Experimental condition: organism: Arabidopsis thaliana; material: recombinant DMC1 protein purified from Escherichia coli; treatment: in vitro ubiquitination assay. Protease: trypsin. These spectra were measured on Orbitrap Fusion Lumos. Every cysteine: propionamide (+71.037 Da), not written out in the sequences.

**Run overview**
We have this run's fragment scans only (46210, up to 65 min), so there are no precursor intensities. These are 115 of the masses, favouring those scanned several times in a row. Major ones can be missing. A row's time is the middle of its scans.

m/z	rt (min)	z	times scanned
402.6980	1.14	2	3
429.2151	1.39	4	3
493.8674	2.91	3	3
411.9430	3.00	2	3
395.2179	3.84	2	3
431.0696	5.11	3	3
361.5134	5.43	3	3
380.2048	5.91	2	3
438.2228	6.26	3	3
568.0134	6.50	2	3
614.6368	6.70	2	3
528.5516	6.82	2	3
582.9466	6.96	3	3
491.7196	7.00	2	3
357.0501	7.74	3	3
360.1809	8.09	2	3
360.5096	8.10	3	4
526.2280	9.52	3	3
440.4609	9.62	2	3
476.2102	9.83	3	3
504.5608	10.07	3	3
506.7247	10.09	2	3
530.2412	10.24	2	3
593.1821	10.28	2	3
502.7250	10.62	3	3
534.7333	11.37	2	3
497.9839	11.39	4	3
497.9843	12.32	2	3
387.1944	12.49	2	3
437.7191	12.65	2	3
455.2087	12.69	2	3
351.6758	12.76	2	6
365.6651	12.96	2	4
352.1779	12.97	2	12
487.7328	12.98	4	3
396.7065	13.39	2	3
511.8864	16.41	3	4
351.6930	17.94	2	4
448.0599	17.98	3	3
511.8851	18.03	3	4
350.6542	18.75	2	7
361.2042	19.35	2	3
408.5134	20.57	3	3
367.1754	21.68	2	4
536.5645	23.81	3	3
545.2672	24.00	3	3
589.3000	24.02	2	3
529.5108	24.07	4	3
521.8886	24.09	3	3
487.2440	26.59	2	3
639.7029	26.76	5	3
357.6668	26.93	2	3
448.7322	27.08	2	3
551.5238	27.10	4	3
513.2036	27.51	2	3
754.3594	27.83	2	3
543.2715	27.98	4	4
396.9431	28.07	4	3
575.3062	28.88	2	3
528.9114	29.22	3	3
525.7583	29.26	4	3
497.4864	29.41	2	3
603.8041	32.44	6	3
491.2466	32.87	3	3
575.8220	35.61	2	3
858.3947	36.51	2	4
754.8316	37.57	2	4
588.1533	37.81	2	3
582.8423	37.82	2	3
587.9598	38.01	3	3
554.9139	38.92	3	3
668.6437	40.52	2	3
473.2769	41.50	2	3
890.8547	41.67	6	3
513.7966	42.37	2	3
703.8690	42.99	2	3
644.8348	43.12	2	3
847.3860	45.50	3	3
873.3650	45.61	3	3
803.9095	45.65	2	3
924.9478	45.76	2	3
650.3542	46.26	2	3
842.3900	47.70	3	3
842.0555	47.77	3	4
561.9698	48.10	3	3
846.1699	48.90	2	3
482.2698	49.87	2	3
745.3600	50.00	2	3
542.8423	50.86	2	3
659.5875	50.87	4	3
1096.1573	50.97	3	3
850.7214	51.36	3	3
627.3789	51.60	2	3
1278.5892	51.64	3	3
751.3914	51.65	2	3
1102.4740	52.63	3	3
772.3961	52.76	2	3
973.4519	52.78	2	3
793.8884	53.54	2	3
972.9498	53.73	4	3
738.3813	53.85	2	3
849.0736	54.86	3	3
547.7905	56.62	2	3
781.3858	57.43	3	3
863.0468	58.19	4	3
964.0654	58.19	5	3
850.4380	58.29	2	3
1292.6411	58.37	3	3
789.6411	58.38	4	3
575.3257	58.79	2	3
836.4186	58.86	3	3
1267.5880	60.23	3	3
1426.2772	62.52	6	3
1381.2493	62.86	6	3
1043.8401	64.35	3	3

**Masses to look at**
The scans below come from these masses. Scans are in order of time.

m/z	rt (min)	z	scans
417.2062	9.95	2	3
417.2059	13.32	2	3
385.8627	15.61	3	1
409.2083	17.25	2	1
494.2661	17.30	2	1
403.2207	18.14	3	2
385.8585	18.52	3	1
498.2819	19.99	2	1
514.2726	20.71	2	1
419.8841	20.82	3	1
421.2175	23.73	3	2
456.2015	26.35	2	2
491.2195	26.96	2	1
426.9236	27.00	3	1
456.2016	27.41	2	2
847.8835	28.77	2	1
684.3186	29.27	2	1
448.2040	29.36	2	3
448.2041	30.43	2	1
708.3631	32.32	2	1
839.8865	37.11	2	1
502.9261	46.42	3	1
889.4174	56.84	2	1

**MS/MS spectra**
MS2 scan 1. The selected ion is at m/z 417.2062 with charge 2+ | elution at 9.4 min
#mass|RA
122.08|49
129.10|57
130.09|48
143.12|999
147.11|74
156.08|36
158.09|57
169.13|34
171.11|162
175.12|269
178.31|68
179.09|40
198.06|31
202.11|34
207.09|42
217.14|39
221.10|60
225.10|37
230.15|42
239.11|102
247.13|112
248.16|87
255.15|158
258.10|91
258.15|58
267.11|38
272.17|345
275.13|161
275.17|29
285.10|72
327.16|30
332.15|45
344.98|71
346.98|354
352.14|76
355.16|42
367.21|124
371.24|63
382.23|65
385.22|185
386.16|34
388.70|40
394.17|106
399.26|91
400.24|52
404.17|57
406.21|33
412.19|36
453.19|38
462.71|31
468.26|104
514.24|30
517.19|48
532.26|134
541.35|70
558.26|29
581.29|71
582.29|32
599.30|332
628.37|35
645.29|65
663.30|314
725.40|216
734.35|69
Sequence: GLMM(ox)HTK
Probability: 99%
Not ruled out: -
Interpreted peaks: {"129.10": "y1-H2O", "130.09": "y1-NH3", "143.12": "a2", "147.11": "y1", "171.11": "b2", "230.15": "y2-H2O", "248.16": "y2", "332.15": "y5++", "367.21": "y3-H2O", "385.22": "y3", "388.70": "y6++", "468.26": "y4-CH4SO", "514.24": "y4-H2O", "517.19": "int(MM(ox)HT)", "532.26": "y4", "599.30": "y5-CH4SO", "645.29": "y5-H2O", "663.30": "y5"}

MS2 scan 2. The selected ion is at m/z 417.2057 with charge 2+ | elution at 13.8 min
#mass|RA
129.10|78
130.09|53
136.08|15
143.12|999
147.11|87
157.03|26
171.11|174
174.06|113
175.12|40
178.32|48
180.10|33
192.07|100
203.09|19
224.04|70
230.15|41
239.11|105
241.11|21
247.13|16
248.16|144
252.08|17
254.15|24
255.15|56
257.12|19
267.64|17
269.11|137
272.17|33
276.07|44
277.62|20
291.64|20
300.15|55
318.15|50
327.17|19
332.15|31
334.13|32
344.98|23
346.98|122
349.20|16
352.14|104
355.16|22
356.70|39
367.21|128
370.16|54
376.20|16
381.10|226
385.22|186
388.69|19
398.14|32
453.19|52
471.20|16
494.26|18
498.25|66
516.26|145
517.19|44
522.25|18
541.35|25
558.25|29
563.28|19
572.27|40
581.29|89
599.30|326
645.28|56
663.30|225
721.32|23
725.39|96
Same precursor as scan 1, but 4 min later. A modification may sit on another residue here, which would move the fragments between the two sites. Shared peaks include scan 1's b2, y1, y2, y3, y5, y5++ and y6++.
Sequence: GLM(ox)MHTK
Probability: 99%
Not ruled out: -
Interpreted peaks: {"129.10": "y1-H2O", "130.09": "y1-NH3", "143.12": "a2", "147.11": "y1", "171.11": "b2", "230.15": "y2-H2O", "239.11": "int(HT)", "241.11": "int(MH-CO)", "248.16": "y2", "254.15": "b3-CH4SO", "269.11": "int(MH)", "300.15": "y5-CH4SO++", "318.15": "b3", "332.15": "y5++", "352.14": "int(MHT-H2O)", "356.70": "y6-CH4SO++", "367.21": "y3-H2O", "370.16": "int(MHT)", "385.22": "y3", "388.69": "y6++", "498.25": "y4-H2O", "516.26": "y4", "517.19": "int(M(ox)MHT)", "522.25": "b5-CH4SO", "599.30": "y5-CH4SO", "645.28": "y5-H2O", "663.30": "y5"}

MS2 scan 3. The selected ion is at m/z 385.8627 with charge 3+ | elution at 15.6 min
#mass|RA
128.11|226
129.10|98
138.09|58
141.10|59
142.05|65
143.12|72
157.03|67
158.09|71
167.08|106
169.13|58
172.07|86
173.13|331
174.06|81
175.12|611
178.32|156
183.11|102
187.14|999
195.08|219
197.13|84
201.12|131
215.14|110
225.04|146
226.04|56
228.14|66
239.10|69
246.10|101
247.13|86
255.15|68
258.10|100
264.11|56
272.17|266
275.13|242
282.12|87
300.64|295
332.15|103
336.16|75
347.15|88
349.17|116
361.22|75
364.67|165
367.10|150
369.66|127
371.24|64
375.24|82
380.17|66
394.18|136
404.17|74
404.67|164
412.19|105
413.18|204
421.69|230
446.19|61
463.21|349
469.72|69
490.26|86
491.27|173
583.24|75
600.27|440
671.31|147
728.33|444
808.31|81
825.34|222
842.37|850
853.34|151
Sequence: VTINGAHNCR
Probability: 99%
Not ruled out: -
Interpreted peaks: {"158.09": "y1-NH3", "172.07": "int(NG)", "173.13": "a2", "175.12": "y1", "183.11": "b2-H2O", "187.14": "int(TI-CO)", "197.13": "int(TI-H2O)", "201.12": "b2", "215.14": "int(TI)", "228.14": "int(IN)", "300.64": "y4++", "336.16": "y5++", "349.17": "y2", "364.67": "y6++", "380.17": "int(NGAH)", "413.18": "y7-NH3++", "421.69": "y7++", "446.19": "y3-NH3", "463.21": "y3", "469.72": "y8-NH3++", "583.24": "y4-NH3", "600.27": "y4", "671.31": "y5", "728.33": "y6", "825.34": "y7-NH3", "842.37": "y7"}

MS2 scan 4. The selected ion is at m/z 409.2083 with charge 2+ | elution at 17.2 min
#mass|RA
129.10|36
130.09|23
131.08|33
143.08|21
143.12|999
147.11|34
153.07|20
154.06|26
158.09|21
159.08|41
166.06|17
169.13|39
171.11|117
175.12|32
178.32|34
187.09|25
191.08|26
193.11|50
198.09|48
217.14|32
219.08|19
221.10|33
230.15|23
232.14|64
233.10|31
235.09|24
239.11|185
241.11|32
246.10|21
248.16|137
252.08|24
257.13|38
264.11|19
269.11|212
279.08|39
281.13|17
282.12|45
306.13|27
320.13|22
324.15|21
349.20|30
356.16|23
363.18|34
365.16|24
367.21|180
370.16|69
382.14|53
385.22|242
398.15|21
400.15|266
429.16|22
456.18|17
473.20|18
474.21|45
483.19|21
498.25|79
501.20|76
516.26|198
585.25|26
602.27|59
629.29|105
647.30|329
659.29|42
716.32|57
Compared with scan 2, the neutral mass is about 15.99 Da lighter. The peaks in common include scan 2's b2, y1, y2, y3 and y4. Shifted by that mass, divided by the ion's charge: that scan's y5 to 647.30, y5++ to 324.15.
Sequence: GLMMHTK
Probability: 99%
Not ruled out: -
Interpreted peaks: {"129.10": "y1-H2O", "130.09": "y1-NH3", "143.12": "a2", "147.11": "y1", "171.11": "b2", "221.10": "int(HT-H2O)", "230.15": "y2-H2O", "239.11": "int(HT)", "241.11": "int(MH-CO)", "248.16": "y2", "269.11": "int(MH)", "324.15": "y5++", "367.21": "y3-H2O", "370.16": "int(MHT)", "385.22": "y3", "400.15": "int(MMH)", "498.25": "y4-H2O", "501.20": "int(MMHT)", "516.26": "y4", "629.29": "y5-H2O", "647.30": "y5"}

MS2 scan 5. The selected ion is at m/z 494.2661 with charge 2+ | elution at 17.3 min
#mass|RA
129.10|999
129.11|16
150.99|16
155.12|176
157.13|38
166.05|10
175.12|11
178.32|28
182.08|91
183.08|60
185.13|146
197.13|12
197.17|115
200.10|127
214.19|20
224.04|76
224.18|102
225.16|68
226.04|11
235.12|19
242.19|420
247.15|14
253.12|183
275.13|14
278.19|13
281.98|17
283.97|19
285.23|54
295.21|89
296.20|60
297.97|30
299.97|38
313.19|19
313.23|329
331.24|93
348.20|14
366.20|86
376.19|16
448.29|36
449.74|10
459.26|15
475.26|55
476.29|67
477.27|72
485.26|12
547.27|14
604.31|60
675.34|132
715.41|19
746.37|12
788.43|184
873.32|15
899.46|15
Sequence: AQLAEAQTR
Probability: 99%
Not ruled out: -
Interpreted peaks: {"175.12": "y1", "183.08": "b2-NH3", "200.10": "b2", "313.19": "b3", "449.74": "y8-H2O++", "475.26": "y4", "485.26": "precursor-H2O++", "604.31": "y5", "675.34": "y6", "788.43": "y7", "899.46": "y8-NH3"}

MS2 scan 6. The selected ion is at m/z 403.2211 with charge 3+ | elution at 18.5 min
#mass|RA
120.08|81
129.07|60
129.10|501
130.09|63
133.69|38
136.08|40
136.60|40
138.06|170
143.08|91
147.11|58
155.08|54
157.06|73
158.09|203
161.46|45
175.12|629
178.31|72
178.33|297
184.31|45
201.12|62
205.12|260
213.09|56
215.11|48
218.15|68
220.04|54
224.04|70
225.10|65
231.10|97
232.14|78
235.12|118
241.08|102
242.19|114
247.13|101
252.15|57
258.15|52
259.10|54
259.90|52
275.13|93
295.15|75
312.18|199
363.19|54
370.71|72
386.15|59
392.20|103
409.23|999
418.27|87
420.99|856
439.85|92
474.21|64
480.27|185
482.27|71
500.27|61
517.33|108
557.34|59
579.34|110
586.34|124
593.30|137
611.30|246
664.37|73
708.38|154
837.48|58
Sequence: EEIKEVAPHR
Probability: 99%
Not ruled out: -
Interpreted peaks: {"158.09": "y1-NH3", "175.12": "y1", "205.12": "y3++", "231.10": "a2", "235.12": "int(PH)", "241.08": "b2-H2O", "242.19": "int(IK)", "258.15": "int(KE)", "259.10": "b2", "295.15": "y2-NH3", "312.18": "y2", "392.20": "y3-NH3", "409.23": "y3", "480.27": "y4", "482.27": "b4-H2O", "500.27": "b4", "579.34": "y5", "611.30": "b5-H2O", "708.38": "y6"}

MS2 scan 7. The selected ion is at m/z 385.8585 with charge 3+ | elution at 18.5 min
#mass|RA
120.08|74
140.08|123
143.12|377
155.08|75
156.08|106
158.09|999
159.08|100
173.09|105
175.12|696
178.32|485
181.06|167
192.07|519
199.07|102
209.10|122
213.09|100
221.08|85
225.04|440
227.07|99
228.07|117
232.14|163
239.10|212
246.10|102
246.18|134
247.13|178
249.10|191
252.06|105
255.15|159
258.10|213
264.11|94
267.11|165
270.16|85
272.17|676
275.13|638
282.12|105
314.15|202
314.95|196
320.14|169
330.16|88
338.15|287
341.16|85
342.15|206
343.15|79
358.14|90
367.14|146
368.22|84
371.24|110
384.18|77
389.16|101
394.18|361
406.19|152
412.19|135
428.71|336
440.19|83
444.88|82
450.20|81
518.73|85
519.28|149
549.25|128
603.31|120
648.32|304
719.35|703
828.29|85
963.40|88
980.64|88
Sequence: VAEHAEICGR
Probability: 99%
Not ruled out: -
Interpreted peaks: {"143.12": "a2", "158.09": "y1-NH3", "175.12": "y1", "232.14": "y2", "320.14": "int(AEH-H2O)", "338.15": "int(AEH)", "389.16": "y3-NH3", "406.19": "y3", "428.71": "y7++", "648.32": "y5", "719.35": "y6"}

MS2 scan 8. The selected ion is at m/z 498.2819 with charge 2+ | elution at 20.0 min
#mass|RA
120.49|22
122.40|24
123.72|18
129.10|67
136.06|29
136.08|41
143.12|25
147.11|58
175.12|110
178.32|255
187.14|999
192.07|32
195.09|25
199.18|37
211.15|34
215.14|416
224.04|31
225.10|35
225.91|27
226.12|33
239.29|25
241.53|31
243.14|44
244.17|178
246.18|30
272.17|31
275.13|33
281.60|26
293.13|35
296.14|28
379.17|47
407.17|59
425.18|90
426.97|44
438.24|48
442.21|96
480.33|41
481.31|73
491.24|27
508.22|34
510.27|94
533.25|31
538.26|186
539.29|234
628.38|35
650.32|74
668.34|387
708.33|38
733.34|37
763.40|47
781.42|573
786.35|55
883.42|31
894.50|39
Sequence: TLIETGHPK
Probability: 99%
Not ruled out: -
Interpreted peaks: {"129.10": "y1-H2O", "147.11": "y1", "187.14": "a2", "215.14": "b2", "243.14": "int(IE)", "244.17": "y2", "296.14": "int(TGH)", "425.18": "int(ETGH)", "438.24": "y4", "539.29": "y5", "650.32": "y6-H2O", "668.34": "y6", "763.40": "y7-H2O", "781.42": "y7", "894.50": "y8"}

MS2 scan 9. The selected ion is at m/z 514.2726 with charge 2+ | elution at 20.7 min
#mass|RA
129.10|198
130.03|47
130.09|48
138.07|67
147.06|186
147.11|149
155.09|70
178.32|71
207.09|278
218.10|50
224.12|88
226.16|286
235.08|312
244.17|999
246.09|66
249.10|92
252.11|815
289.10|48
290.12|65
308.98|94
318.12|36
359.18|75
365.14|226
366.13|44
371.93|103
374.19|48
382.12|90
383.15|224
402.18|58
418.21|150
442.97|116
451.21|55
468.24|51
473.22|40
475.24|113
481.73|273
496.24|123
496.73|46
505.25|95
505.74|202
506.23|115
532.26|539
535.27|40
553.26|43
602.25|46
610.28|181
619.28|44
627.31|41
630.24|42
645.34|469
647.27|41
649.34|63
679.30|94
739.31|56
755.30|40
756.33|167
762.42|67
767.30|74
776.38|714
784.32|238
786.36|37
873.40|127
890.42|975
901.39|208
Sequence: QHLSVMGQK
Probability: 90%
Not ruled out: -
Interpreted peaks: {"129.10": "y1-H2O", "130.09": "y1-NH3", "147.11": "y1", "249.10": "b2-NH3", "649.34": "y6", "762.42": "y7"}
Probably co-isolated: HNMLGGCPK (2+), giving y2 244.17, b2 252.11, b3 383.15, y3 418.21, y4 475.24, b4 496.24, y5 532.26, b5 553.26, b6 610.28, y6 645.34, y7 776.38, b7 784.32, y8 890.42

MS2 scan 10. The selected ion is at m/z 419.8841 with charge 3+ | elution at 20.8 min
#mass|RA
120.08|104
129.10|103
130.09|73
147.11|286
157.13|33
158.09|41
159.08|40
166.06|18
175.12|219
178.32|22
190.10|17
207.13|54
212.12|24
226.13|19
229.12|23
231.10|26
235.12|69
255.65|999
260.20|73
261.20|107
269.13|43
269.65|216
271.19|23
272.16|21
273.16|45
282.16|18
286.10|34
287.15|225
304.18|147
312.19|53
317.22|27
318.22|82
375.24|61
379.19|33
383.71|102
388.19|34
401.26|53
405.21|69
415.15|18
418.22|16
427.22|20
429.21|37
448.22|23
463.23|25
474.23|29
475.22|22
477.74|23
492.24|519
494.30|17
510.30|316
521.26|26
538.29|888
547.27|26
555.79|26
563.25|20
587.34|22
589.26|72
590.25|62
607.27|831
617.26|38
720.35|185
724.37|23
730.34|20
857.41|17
Sequence: FRPHIDSTER
Probability: 99%
Not ruled out: -
Interpreted peaks: {"120.08": "immonium F", "158.09": "y1-NH3", "175.12": "y1", "207.13": "int(PH-CO)", "229.12": "int(ID)", "231.10": "int(TE)", "235.12": "int(PH)", "269.65": "b4++", "287.15": "b2-NH3", "304.18": "b2", "383.71": "b6++", "388.19": "y3-NH3", "405.21": "y3", "418.22": "b7-H2O++", "427.22": "b7++", "429.21": "y7++", "463.23": "int(PHID)", "474.23": "y4-H2O", "475.22": "y4-NH3", "492.24": "y4", "510.30": "a4", "521.26": "b4-NH3", "538.29": "b4", "547.27": "y9-NH3++", "555.79": "y9++", "589.26": "y5-H2O", "590.25": "y5-NH3", "607.27": "y5", "720.35": "y6", "857.41": "y7"}

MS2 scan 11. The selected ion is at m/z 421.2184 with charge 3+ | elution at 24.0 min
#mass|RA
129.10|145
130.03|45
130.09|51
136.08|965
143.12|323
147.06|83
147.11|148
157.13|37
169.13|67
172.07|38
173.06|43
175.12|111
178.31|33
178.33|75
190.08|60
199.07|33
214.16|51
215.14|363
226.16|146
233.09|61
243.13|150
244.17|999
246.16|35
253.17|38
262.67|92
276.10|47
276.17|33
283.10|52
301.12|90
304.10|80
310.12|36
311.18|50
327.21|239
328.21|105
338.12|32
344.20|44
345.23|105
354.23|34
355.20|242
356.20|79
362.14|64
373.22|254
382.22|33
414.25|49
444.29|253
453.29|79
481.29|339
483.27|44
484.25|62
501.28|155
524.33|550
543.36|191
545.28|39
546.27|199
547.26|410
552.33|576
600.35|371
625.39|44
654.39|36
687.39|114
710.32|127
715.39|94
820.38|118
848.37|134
Sequence: GIRPGAYCEPK
Probability: 99%
Not ruled out: -
Interpreted peaks: {"129.10": "y1-H2O", "130.09": "y1-NH3", "136.08": "immonium Y", "143.12": "a2", "147.11": "y1", "226.16": "y2-H2O", "244.17": "y2", "276.10": "int(CE-CO)", "304.10": "int(CE)", "310.12": "int(YC-CO)", "311.18": "int(RPG)", "327.21": "b3", "338.12": "int(YC)", "355.20": "y3-H2O", "382.22": "int(RPGA)", "453.29": "a5", "481.29": "b5", "524.33": "a6", "546.27": "y9++", "547.26": "y4", "552.33": "b6", "687.39": "a7", "710.32": "y5", "715.39": "b7"}

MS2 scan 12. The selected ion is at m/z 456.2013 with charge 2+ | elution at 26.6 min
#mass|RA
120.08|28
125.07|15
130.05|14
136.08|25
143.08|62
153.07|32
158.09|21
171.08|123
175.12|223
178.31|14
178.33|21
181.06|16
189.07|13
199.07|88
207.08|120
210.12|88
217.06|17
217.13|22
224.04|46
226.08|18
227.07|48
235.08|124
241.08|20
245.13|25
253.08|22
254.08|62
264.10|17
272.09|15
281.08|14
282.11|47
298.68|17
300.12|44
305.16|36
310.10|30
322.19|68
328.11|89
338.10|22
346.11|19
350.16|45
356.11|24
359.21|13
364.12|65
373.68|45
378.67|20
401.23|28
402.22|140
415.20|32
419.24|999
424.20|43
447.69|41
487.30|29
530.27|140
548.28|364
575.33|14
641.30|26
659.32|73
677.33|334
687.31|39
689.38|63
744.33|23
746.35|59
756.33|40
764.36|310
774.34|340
Sequence: M(ox)SEEPFR
Probability: 99%
Not ruled out: -
Interpreted peaks: {"120.08": "immonium F", "158.09": "y1-NH3", "171.08": "b2-CH4SO", "175.12": "y1", "207.08": "a2", "217.06": "b2-H2O", "217.13": "int(PF-CO)", "235.08": "b2", "245.13": "int(PF)", "300.12": "b3-CH4SO", "305.16": "y2-NH3", "322.19": "y2", "364.12": "b3", "373.68": "y6-H2O++", "401.23": "y3-H2O", "402.22": "y3-NH3", "419.24": "y3", "424.20": "precursor-CH4SO++", "447.69": "precursor-NH3++", "530.27": "y4-H2O", "548.28": "y4", "659.32": "y5-H2O", "677.33": "y5", "746.35": "y6-H2O", "764.36": "y6"}

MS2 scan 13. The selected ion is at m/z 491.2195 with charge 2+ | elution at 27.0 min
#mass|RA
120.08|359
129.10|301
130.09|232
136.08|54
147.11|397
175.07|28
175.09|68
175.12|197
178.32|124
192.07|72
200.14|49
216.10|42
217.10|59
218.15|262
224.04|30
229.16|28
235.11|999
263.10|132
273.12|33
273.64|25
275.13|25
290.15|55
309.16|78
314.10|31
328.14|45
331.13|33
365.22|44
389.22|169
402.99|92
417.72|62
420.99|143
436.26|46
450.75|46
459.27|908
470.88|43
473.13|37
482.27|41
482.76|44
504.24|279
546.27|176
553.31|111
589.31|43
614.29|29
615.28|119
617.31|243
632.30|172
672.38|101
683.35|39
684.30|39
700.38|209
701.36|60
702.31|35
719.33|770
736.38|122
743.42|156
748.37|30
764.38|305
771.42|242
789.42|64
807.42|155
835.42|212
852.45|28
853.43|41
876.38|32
Sequence: DFSQDVDR
Probability: 98%
Not ruled out: -
Interpreted peaks: {"120.08": "immonium F", "175.12": "y1", "235.11": "a2", "263.10": "b2", "273.12": "y2-NH3", "290.15": "y2", "331.13": "int(SQD)", "389.22": "y3", "504.24": "y4", "614.29": "y5-H2O", "615.28": "y5-NH3", "632.30": "y5", "702.31": "y6-NH3", "719.33": "y6"}

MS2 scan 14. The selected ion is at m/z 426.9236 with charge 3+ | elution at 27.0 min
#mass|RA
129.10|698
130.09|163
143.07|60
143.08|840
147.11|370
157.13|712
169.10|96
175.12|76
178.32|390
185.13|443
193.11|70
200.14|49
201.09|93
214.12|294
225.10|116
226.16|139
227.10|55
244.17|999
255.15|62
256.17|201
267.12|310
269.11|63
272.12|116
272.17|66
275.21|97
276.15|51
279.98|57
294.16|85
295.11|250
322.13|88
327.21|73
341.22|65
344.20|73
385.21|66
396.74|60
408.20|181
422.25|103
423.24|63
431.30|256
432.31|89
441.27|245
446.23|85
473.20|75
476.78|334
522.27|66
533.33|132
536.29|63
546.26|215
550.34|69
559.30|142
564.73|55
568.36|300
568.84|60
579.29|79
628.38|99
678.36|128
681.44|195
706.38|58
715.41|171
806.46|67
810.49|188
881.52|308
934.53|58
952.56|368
Sequence: AAALAAEIHGVKK
Probability: 99%
Not ruled out: -
Interpreted peaks: {"129.10": "y1-H2O", "130.09": "y1-NH3", "143.08": "b2", "147.11": "y1", "214.12": "b3", "256.17": "int(AAL)", "272.12": "int(AAE)", "275.21": "y2", "294.16": "int(HGV)", "327.21": "b4", "341.22": "y6++", "385.21": "int(LAAE)", "396.74": "y7-H2O++", "422.25": "int(HGVK)", "431.30": "y4", "441.27": "y8++", "476.78": "y9++", "533.33": "y10++", "568.36": "y5", "568.84": "y11++", "681.44": "y6", "810.49": "y7", "881.52": "y8", "952.56": "y9"}

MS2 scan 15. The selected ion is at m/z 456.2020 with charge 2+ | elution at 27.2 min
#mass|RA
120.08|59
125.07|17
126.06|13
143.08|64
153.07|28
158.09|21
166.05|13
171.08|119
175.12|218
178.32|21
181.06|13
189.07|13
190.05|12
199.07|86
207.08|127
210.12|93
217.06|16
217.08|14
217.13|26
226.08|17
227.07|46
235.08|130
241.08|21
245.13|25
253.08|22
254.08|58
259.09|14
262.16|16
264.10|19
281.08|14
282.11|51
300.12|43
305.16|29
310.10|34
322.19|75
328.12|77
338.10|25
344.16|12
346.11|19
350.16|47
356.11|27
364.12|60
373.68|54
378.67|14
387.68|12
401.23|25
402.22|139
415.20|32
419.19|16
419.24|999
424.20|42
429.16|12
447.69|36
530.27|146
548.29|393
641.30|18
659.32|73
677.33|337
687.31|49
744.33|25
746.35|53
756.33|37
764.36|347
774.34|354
Same precursor as scan 12. The peaks in common include that scan's b2, b3, y1, y2, y3, y4, y5 and y6.
Sequence: M(ox)SEEPFR
Probability: 99%
Not ruled out: -
Interpreted peaks: {"120.08": "immonium F", "158.09": "y1-NH3", "171.08": "b2-CH4SO", "175.12": "y1", "199.07": "int(SE-H2O)", "207.08": "a2", "217.06": "b2-H2O", "217.08": "int(SE)", "217.13": "int(PF-CO)", "235.08": "b2", "241.08": "int(EE-H2O)", "245.13": "int(PF)", "259.09": "int(EE)", "300.12": "b3-CH4SO", "305.16": "y2-NH3", "322.19": "y2", "364.12": "b3", "373.68": "y6-H2O++", "401.23": "y3-H2O", "402.22": "y3-NH3", "419.24": "y3", "424.20": "precursor-CH4SO++", "429.16": "b4-CH4SO", "447.69": "precursor-NH3++", "530.27": "y4-H2O", "548.29": "y4", "659.32": "y5-H2O", "677.33": "y5", "746.35": "y6-H2O", "764.36": "y6"}

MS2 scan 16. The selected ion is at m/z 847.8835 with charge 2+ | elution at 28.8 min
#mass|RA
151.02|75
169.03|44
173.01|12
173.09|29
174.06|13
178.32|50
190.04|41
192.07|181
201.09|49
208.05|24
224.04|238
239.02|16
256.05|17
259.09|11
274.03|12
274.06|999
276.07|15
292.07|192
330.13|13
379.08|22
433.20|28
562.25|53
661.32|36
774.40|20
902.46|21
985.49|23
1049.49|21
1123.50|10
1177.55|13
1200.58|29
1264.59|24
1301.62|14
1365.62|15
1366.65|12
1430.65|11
Sequence: AEETSQM(ox)QLVEREE
Probability: 90%
Not ruled out: -
Interpreted peaks: {"173.09": "a2", "201.09": "b2", "259.09": "y2-H2O", "330.13": "b3", "433.20": "y3", "562.25": "y4", "661.32": "y5", "774.40": "y6", "902.46": "y7", "985.49": "y8-CH4SO", "1049.49": "y8", "1177.55": "y9", "1200.58": "y10-CH4SO", "1264.59": "y10"}

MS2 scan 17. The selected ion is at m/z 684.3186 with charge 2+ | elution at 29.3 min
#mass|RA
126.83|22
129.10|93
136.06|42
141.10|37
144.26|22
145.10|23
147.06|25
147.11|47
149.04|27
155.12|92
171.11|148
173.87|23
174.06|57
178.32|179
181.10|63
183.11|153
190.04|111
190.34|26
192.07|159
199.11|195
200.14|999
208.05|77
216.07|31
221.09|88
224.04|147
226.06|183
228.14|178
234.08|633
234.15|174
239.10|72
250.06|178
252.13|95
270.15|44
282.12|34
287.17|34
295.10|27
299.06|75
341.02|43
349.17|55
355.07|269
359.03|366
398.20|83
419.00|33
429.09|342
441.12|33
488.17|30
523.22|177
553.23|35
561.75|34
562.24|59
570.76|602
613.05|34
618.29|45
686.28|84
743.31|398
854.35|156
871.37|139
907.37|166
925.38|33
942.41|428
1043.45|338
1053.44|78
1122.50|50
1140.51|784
Sequence: NLPTAQGYCDSK
Probability: 99%
Not ruled out: -
Interpreted peaks: {"129.10": "y1-H2O", "147.11": "y1", "171.11": "int(PT-CO)", "181.10": "int(PT-H2O)", "199.11": "int(PT)", "200.14": "a2", "228.14": "b2", "234.15": "y2", "252.13": "int(PTA-H2O)", "270.15": "int(PTA)", "349.17": "y3", "398.20": "int(PTAQ)", "523.22": "y4", "561.75": "y10-H2O++", "562.24": "y10-NH3++", "570.76": "y10++", "618.29": "y11-H2O++", "686.28": "y5", "743.31": "y6", "854.35": "y7-NH3", "871.37": "y7", "925.38": "y8-NH3", "942.41": "y8", "1043.45": "y9", "1122.50": "y10-H2O", "1140.51": "y10"}

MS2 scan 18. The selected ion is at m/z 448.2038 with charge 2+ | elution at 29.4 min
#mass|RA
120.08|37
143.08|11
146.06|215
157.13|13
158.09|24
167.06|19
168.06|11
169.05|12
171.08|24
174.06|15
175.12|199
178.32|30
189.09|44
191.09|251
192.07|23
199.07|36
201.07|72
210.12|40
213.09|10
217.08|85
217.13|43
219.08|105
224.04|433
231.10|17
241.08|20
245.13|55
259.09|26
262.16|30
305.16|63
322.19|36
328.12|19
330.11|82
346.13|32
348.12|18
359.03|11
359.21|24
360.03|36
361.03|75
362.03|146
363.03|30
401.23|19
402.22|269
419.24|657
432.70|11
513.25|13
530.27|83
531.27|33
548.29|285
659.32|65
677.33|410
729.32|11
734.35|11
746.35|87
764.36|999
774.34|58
Against scan 12, the neutral mass is about 16.00 Da lighter. The peaks in common include that scan's y1, y2, y3, y4, y5 and y6. Shifted by that mass: that scan's b2 to 219.08, b3 to 348.12.
Sequence: MSEEPFR
Probability: 99%
Not ruled out: -
Interpreted peaks: {"120.08": "immonium F", "158.09": "y1-NH3", "175.12": "y1", "189.09": "int(SE-CO)", "191.09": "a2", "199.07": "int(SE-H2O)", "201.07": "b2-H2O", "217.08": "int(SE)", "217.13": "int(PF-CO)", "219.08": "b2", "231.10": "int(EE-CO)", "241.08": "int(EE-H2O)", "245.13": "int(PF)", "259.09": "int(EE)", "305.16": "y2-NH3", "322.19": "y2", "328.12": "int(SEE-H2O)", "330.11": "b3-H2O", "346.13": "int(SEE)", "348.12": "b3", "401.23": "y3-H2O", "402.22": "y3-NH3", "419.24": "y3", "530.27": "y4-H2O", "548.29": "y4", "659.32": "y5-H2O", "677.33": "y5", "746.35": "y6-H2O", "764.36": "y6"}

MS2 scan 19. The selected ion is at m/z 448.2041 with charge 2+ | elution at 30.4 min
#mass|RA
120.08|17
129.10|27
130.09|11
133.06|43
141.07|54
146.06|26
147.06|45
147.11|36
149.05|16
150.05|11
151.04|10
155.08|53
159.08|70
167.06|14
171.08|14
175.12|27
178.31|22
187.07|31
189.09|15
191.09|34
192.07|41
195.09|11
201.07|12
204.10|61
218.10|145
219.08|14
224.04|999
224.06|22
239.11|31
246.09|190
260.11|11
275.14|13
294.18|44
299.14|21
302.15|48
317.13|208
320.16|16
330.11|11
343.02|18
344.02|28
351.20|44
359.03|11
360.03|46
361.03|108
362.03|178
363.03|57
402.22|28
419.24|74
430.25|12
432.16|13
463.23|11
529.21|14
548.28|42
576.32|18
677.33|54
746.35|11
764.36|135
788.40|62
Same precursor as scan 18. Recurring here: that scan's b2, y1, y3, y4, y5 and y6.
Sequence: MSEEPFR
Probability: 90%
Not ruled out: -
Interpreted peaks: {"120.08": "immonium F", "175.12": "y1", "191.09": "a2", "201.07": "b2-H2O", "219.08": "b2", "330.11": "b3-H2O", "402.22": "y3-NH3", "419.24": "y3", "548.28": "y4", "677.33": "y5", "746.35": "y6-H2O", "764.36": "y6"}

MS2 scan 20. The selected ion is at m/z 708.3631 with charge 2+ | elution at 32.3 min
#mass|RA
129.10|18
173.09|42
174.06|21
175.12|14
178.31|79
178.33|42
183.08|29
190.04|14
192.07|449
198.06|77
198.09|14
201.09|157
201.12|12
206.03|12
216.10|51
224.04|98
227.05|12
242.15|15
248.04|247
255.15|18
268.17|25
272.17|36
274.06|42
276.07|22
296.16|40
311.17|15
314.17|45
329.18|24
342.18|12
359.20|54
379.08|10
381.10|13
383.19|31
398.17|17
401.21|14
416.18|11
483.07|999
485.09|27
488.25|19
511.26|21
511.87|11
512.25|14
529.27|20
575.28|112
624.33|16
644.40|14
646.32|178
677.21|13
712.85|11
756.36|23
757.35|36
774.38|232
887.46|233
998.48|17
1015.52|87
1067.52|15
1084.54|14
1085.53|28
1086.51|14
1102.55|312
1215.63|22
Sequence: EAISQLQASESPR
Probability: 99%
Not ruled out: -
Interpreted peaks: {"173.09": "a2", "175.12": "y1", "183.08": "b2-H2O", "198.09": "int(SQ-H2O)", "201.09": "b2", "201.12": "int(IS)", "216.10": "int(SQ)", "242.15": "int(QL)", "255.15": "y2-NH3", "272.17": "y2", "296.16": "b3-H2O", "311.17": "int(ISQ-H2O)", "314.17": "b3", "329.18": "int(ISQ)", "342.18": "y3-NH3", "359.20": "y3", "383.19": "b4-H2O", "401.21": "b4", "416.18": "int(QASE)", "488.25": "y4", "511.26": "b5-H2O", "575.28": "y5", "624.33": "b6-H2O", "646.32": "y6", "756.36": "y7-H2O", "757.35": "y7-NH3", "774.38": "y7", "887.46": "y8", "998.48": "y9-NH3", "1015.52": "y9", "1084.54": "y10-H2O", "1085.53": "y10-NH3", "1102.55": "y10", "1215.63": "y11"}

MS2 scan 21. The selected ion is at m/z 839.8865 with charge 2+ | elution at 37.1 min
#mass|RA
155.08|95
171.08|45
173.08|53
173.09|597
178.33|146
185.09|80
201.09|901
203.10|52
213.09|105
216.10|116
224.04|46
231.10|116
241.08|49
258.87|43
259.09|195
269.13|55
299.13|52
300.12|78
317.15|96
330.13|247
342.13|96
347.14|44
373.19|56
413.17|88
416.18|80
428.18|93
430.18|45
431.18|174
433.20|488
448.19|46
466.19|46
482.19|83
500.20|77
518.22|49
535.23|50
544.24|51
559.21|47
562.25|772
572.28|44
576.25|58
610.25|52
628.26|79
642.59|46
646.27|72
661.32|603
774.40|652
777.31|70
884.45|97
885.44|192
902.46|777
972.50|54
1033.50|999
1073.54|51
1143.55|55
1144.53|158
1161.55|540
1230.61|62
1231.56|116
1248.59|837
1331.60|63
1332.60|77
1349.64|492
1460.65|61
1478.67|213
Compared with scan 16, this peptide measures about 15.99 Da lighter. The peaks in common include that scan's b2, b3, y3, y4, y5, y6 and y7. Moved by the same mass: that scan's y8 to 1033.50, y9 to 1161.55, y10 to 1248.59.
Sequence: AEETSQMQLVEREE
Probability: 99%
Not ruled out: -
Interpreted peaks: {"173.09": "a2", "201.09": "b2", "203.10": "int(ET-CO)", "213.09": "int(ET-H2O)", "216.10": "int(SQ)", "231.10": "int(ET)", "259.09": "y2-H2O", "299.13": "int(TSQ-H2O)", "317.15": "int(TSQ)", "330.13": "b3", "347.14": "int(SQM)", "373.19": "int(MQL)", "413.17": "b4-H2O", "416.18": "y3-NH3", "431.18": "b4", "433.20": "y3", "448.19": "int(TSQM)", "500.20": "b5-H2O", "544.24": "y4-H2O", "562.25": "y4", "572.28": "y9-H2O++", "628.26": "b6-H2O", "646.27": "b6", "661.32": "y5", "774.40": "y6", "777.31": "b7", "884.45": "y7-H2O", "885.44": "y7-NH3", "902.46": "y7", "1033.50": "y8", "1143.55": "y9-H2O", "1144.53": "y9-NH3", "1161.55": "y9", "1231.56": "y10-NH3", "1248.59": "y10", "1332.60": "y11-NH3", "1349.64": "y11", "1478.67": "y12"}

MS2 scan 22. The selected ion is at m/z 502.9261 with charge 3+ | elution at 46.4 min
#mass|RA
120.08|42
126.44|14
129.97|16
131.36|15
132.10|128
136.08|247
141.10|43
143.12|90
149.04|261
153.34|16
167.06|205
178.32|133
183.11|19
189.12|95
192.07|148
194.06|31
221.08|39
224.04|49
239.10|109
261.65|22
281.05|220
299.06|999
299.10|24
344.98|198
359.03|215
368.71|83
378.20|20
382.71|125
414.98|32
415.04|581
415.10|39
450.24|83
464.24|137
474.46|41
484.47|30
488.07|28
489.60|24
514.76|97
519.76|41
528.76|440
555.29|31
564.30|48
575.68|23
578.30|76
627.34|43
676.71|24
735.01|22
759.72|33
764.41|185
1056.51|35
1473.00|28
Sequence: LLREDHYEVYGL
Probability: 99%
Not ruled out: -
Interpreted peaks: {"132.10": "y1", "136.08": "immonium Y", "189.12": "y2", "382.71": "b6++", "464.24": "b7++", "519.76": "b8-H2O++", "528.76": "b8++", "578.30": "b9++", "627.34": "b5", "764.41": "b6", "1056.51": "b8"}

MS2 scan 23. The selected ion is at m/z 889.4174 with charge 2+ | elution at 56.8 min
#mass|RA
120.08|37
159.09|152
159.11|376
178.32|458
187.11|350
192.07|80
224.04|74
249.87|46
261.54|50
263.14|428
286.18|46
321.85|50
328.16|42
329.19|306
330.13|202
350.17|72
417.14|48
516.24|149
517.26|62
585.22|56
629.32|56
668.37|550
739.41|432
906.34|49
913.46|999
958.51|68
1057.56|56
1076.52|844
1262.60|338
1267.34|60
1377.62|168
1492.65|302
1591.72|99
Sequence: SVVDDWYCAPLEGPR
Probability: 99%
Not ruled out: -
Interpreted peaks: {"159.09": "immonium W", "159.11": "a2", "187.11": "b2", "286.18": "b3", "329.19": "y3", "330.13": "int(VDD)", "417.14": "int(DDW)", "668.37": "y6", "739.41": "y7", "913.46": "y8", "1076.52": "y9", "1262.60": "y10", "1377.62": "y11", "1492.65": "y12", "1591.72": "y13"}

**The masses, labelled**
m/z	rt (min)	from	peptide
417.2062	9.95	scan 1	GLMM(ox)HTK
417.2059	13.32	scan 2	GLM(ox)MHTK
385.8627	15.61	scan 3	VTINGAHNCR
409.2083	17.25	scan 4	GLMMHTK
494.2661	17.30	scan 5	AQLAEAQTR
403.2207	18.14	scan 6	EEIKEVAPHR
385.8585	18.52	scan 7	VAEHAEICGR
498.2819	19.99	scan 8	TLIETGHPK
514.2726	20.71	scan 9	QHLSVMGQK
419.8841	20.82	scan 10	FRPHIDSTER
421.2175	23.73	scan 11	GIRPGAYCEPK
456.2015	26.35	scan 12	M(ox)SEEPFR
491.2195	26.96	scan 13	DFSQDVDR
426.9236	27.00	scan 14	AAALAAEIHGVKK
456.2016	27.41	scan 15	M(ox)SEEPFR
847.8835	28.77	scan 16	AEETSQM(ox)QLVEREE
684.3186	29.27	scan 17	NLPTAQGYCDSK
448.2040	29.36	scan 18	MSEEPFR
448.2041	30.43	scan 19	MSEEPFR
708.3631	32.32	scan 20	EAISQLQASESPR
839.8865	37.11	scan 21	AEETSQMQLVEREE
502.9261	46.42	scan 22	LLREDHYEVYGL
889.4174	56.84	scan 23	SVVDDWYCAPLEGPR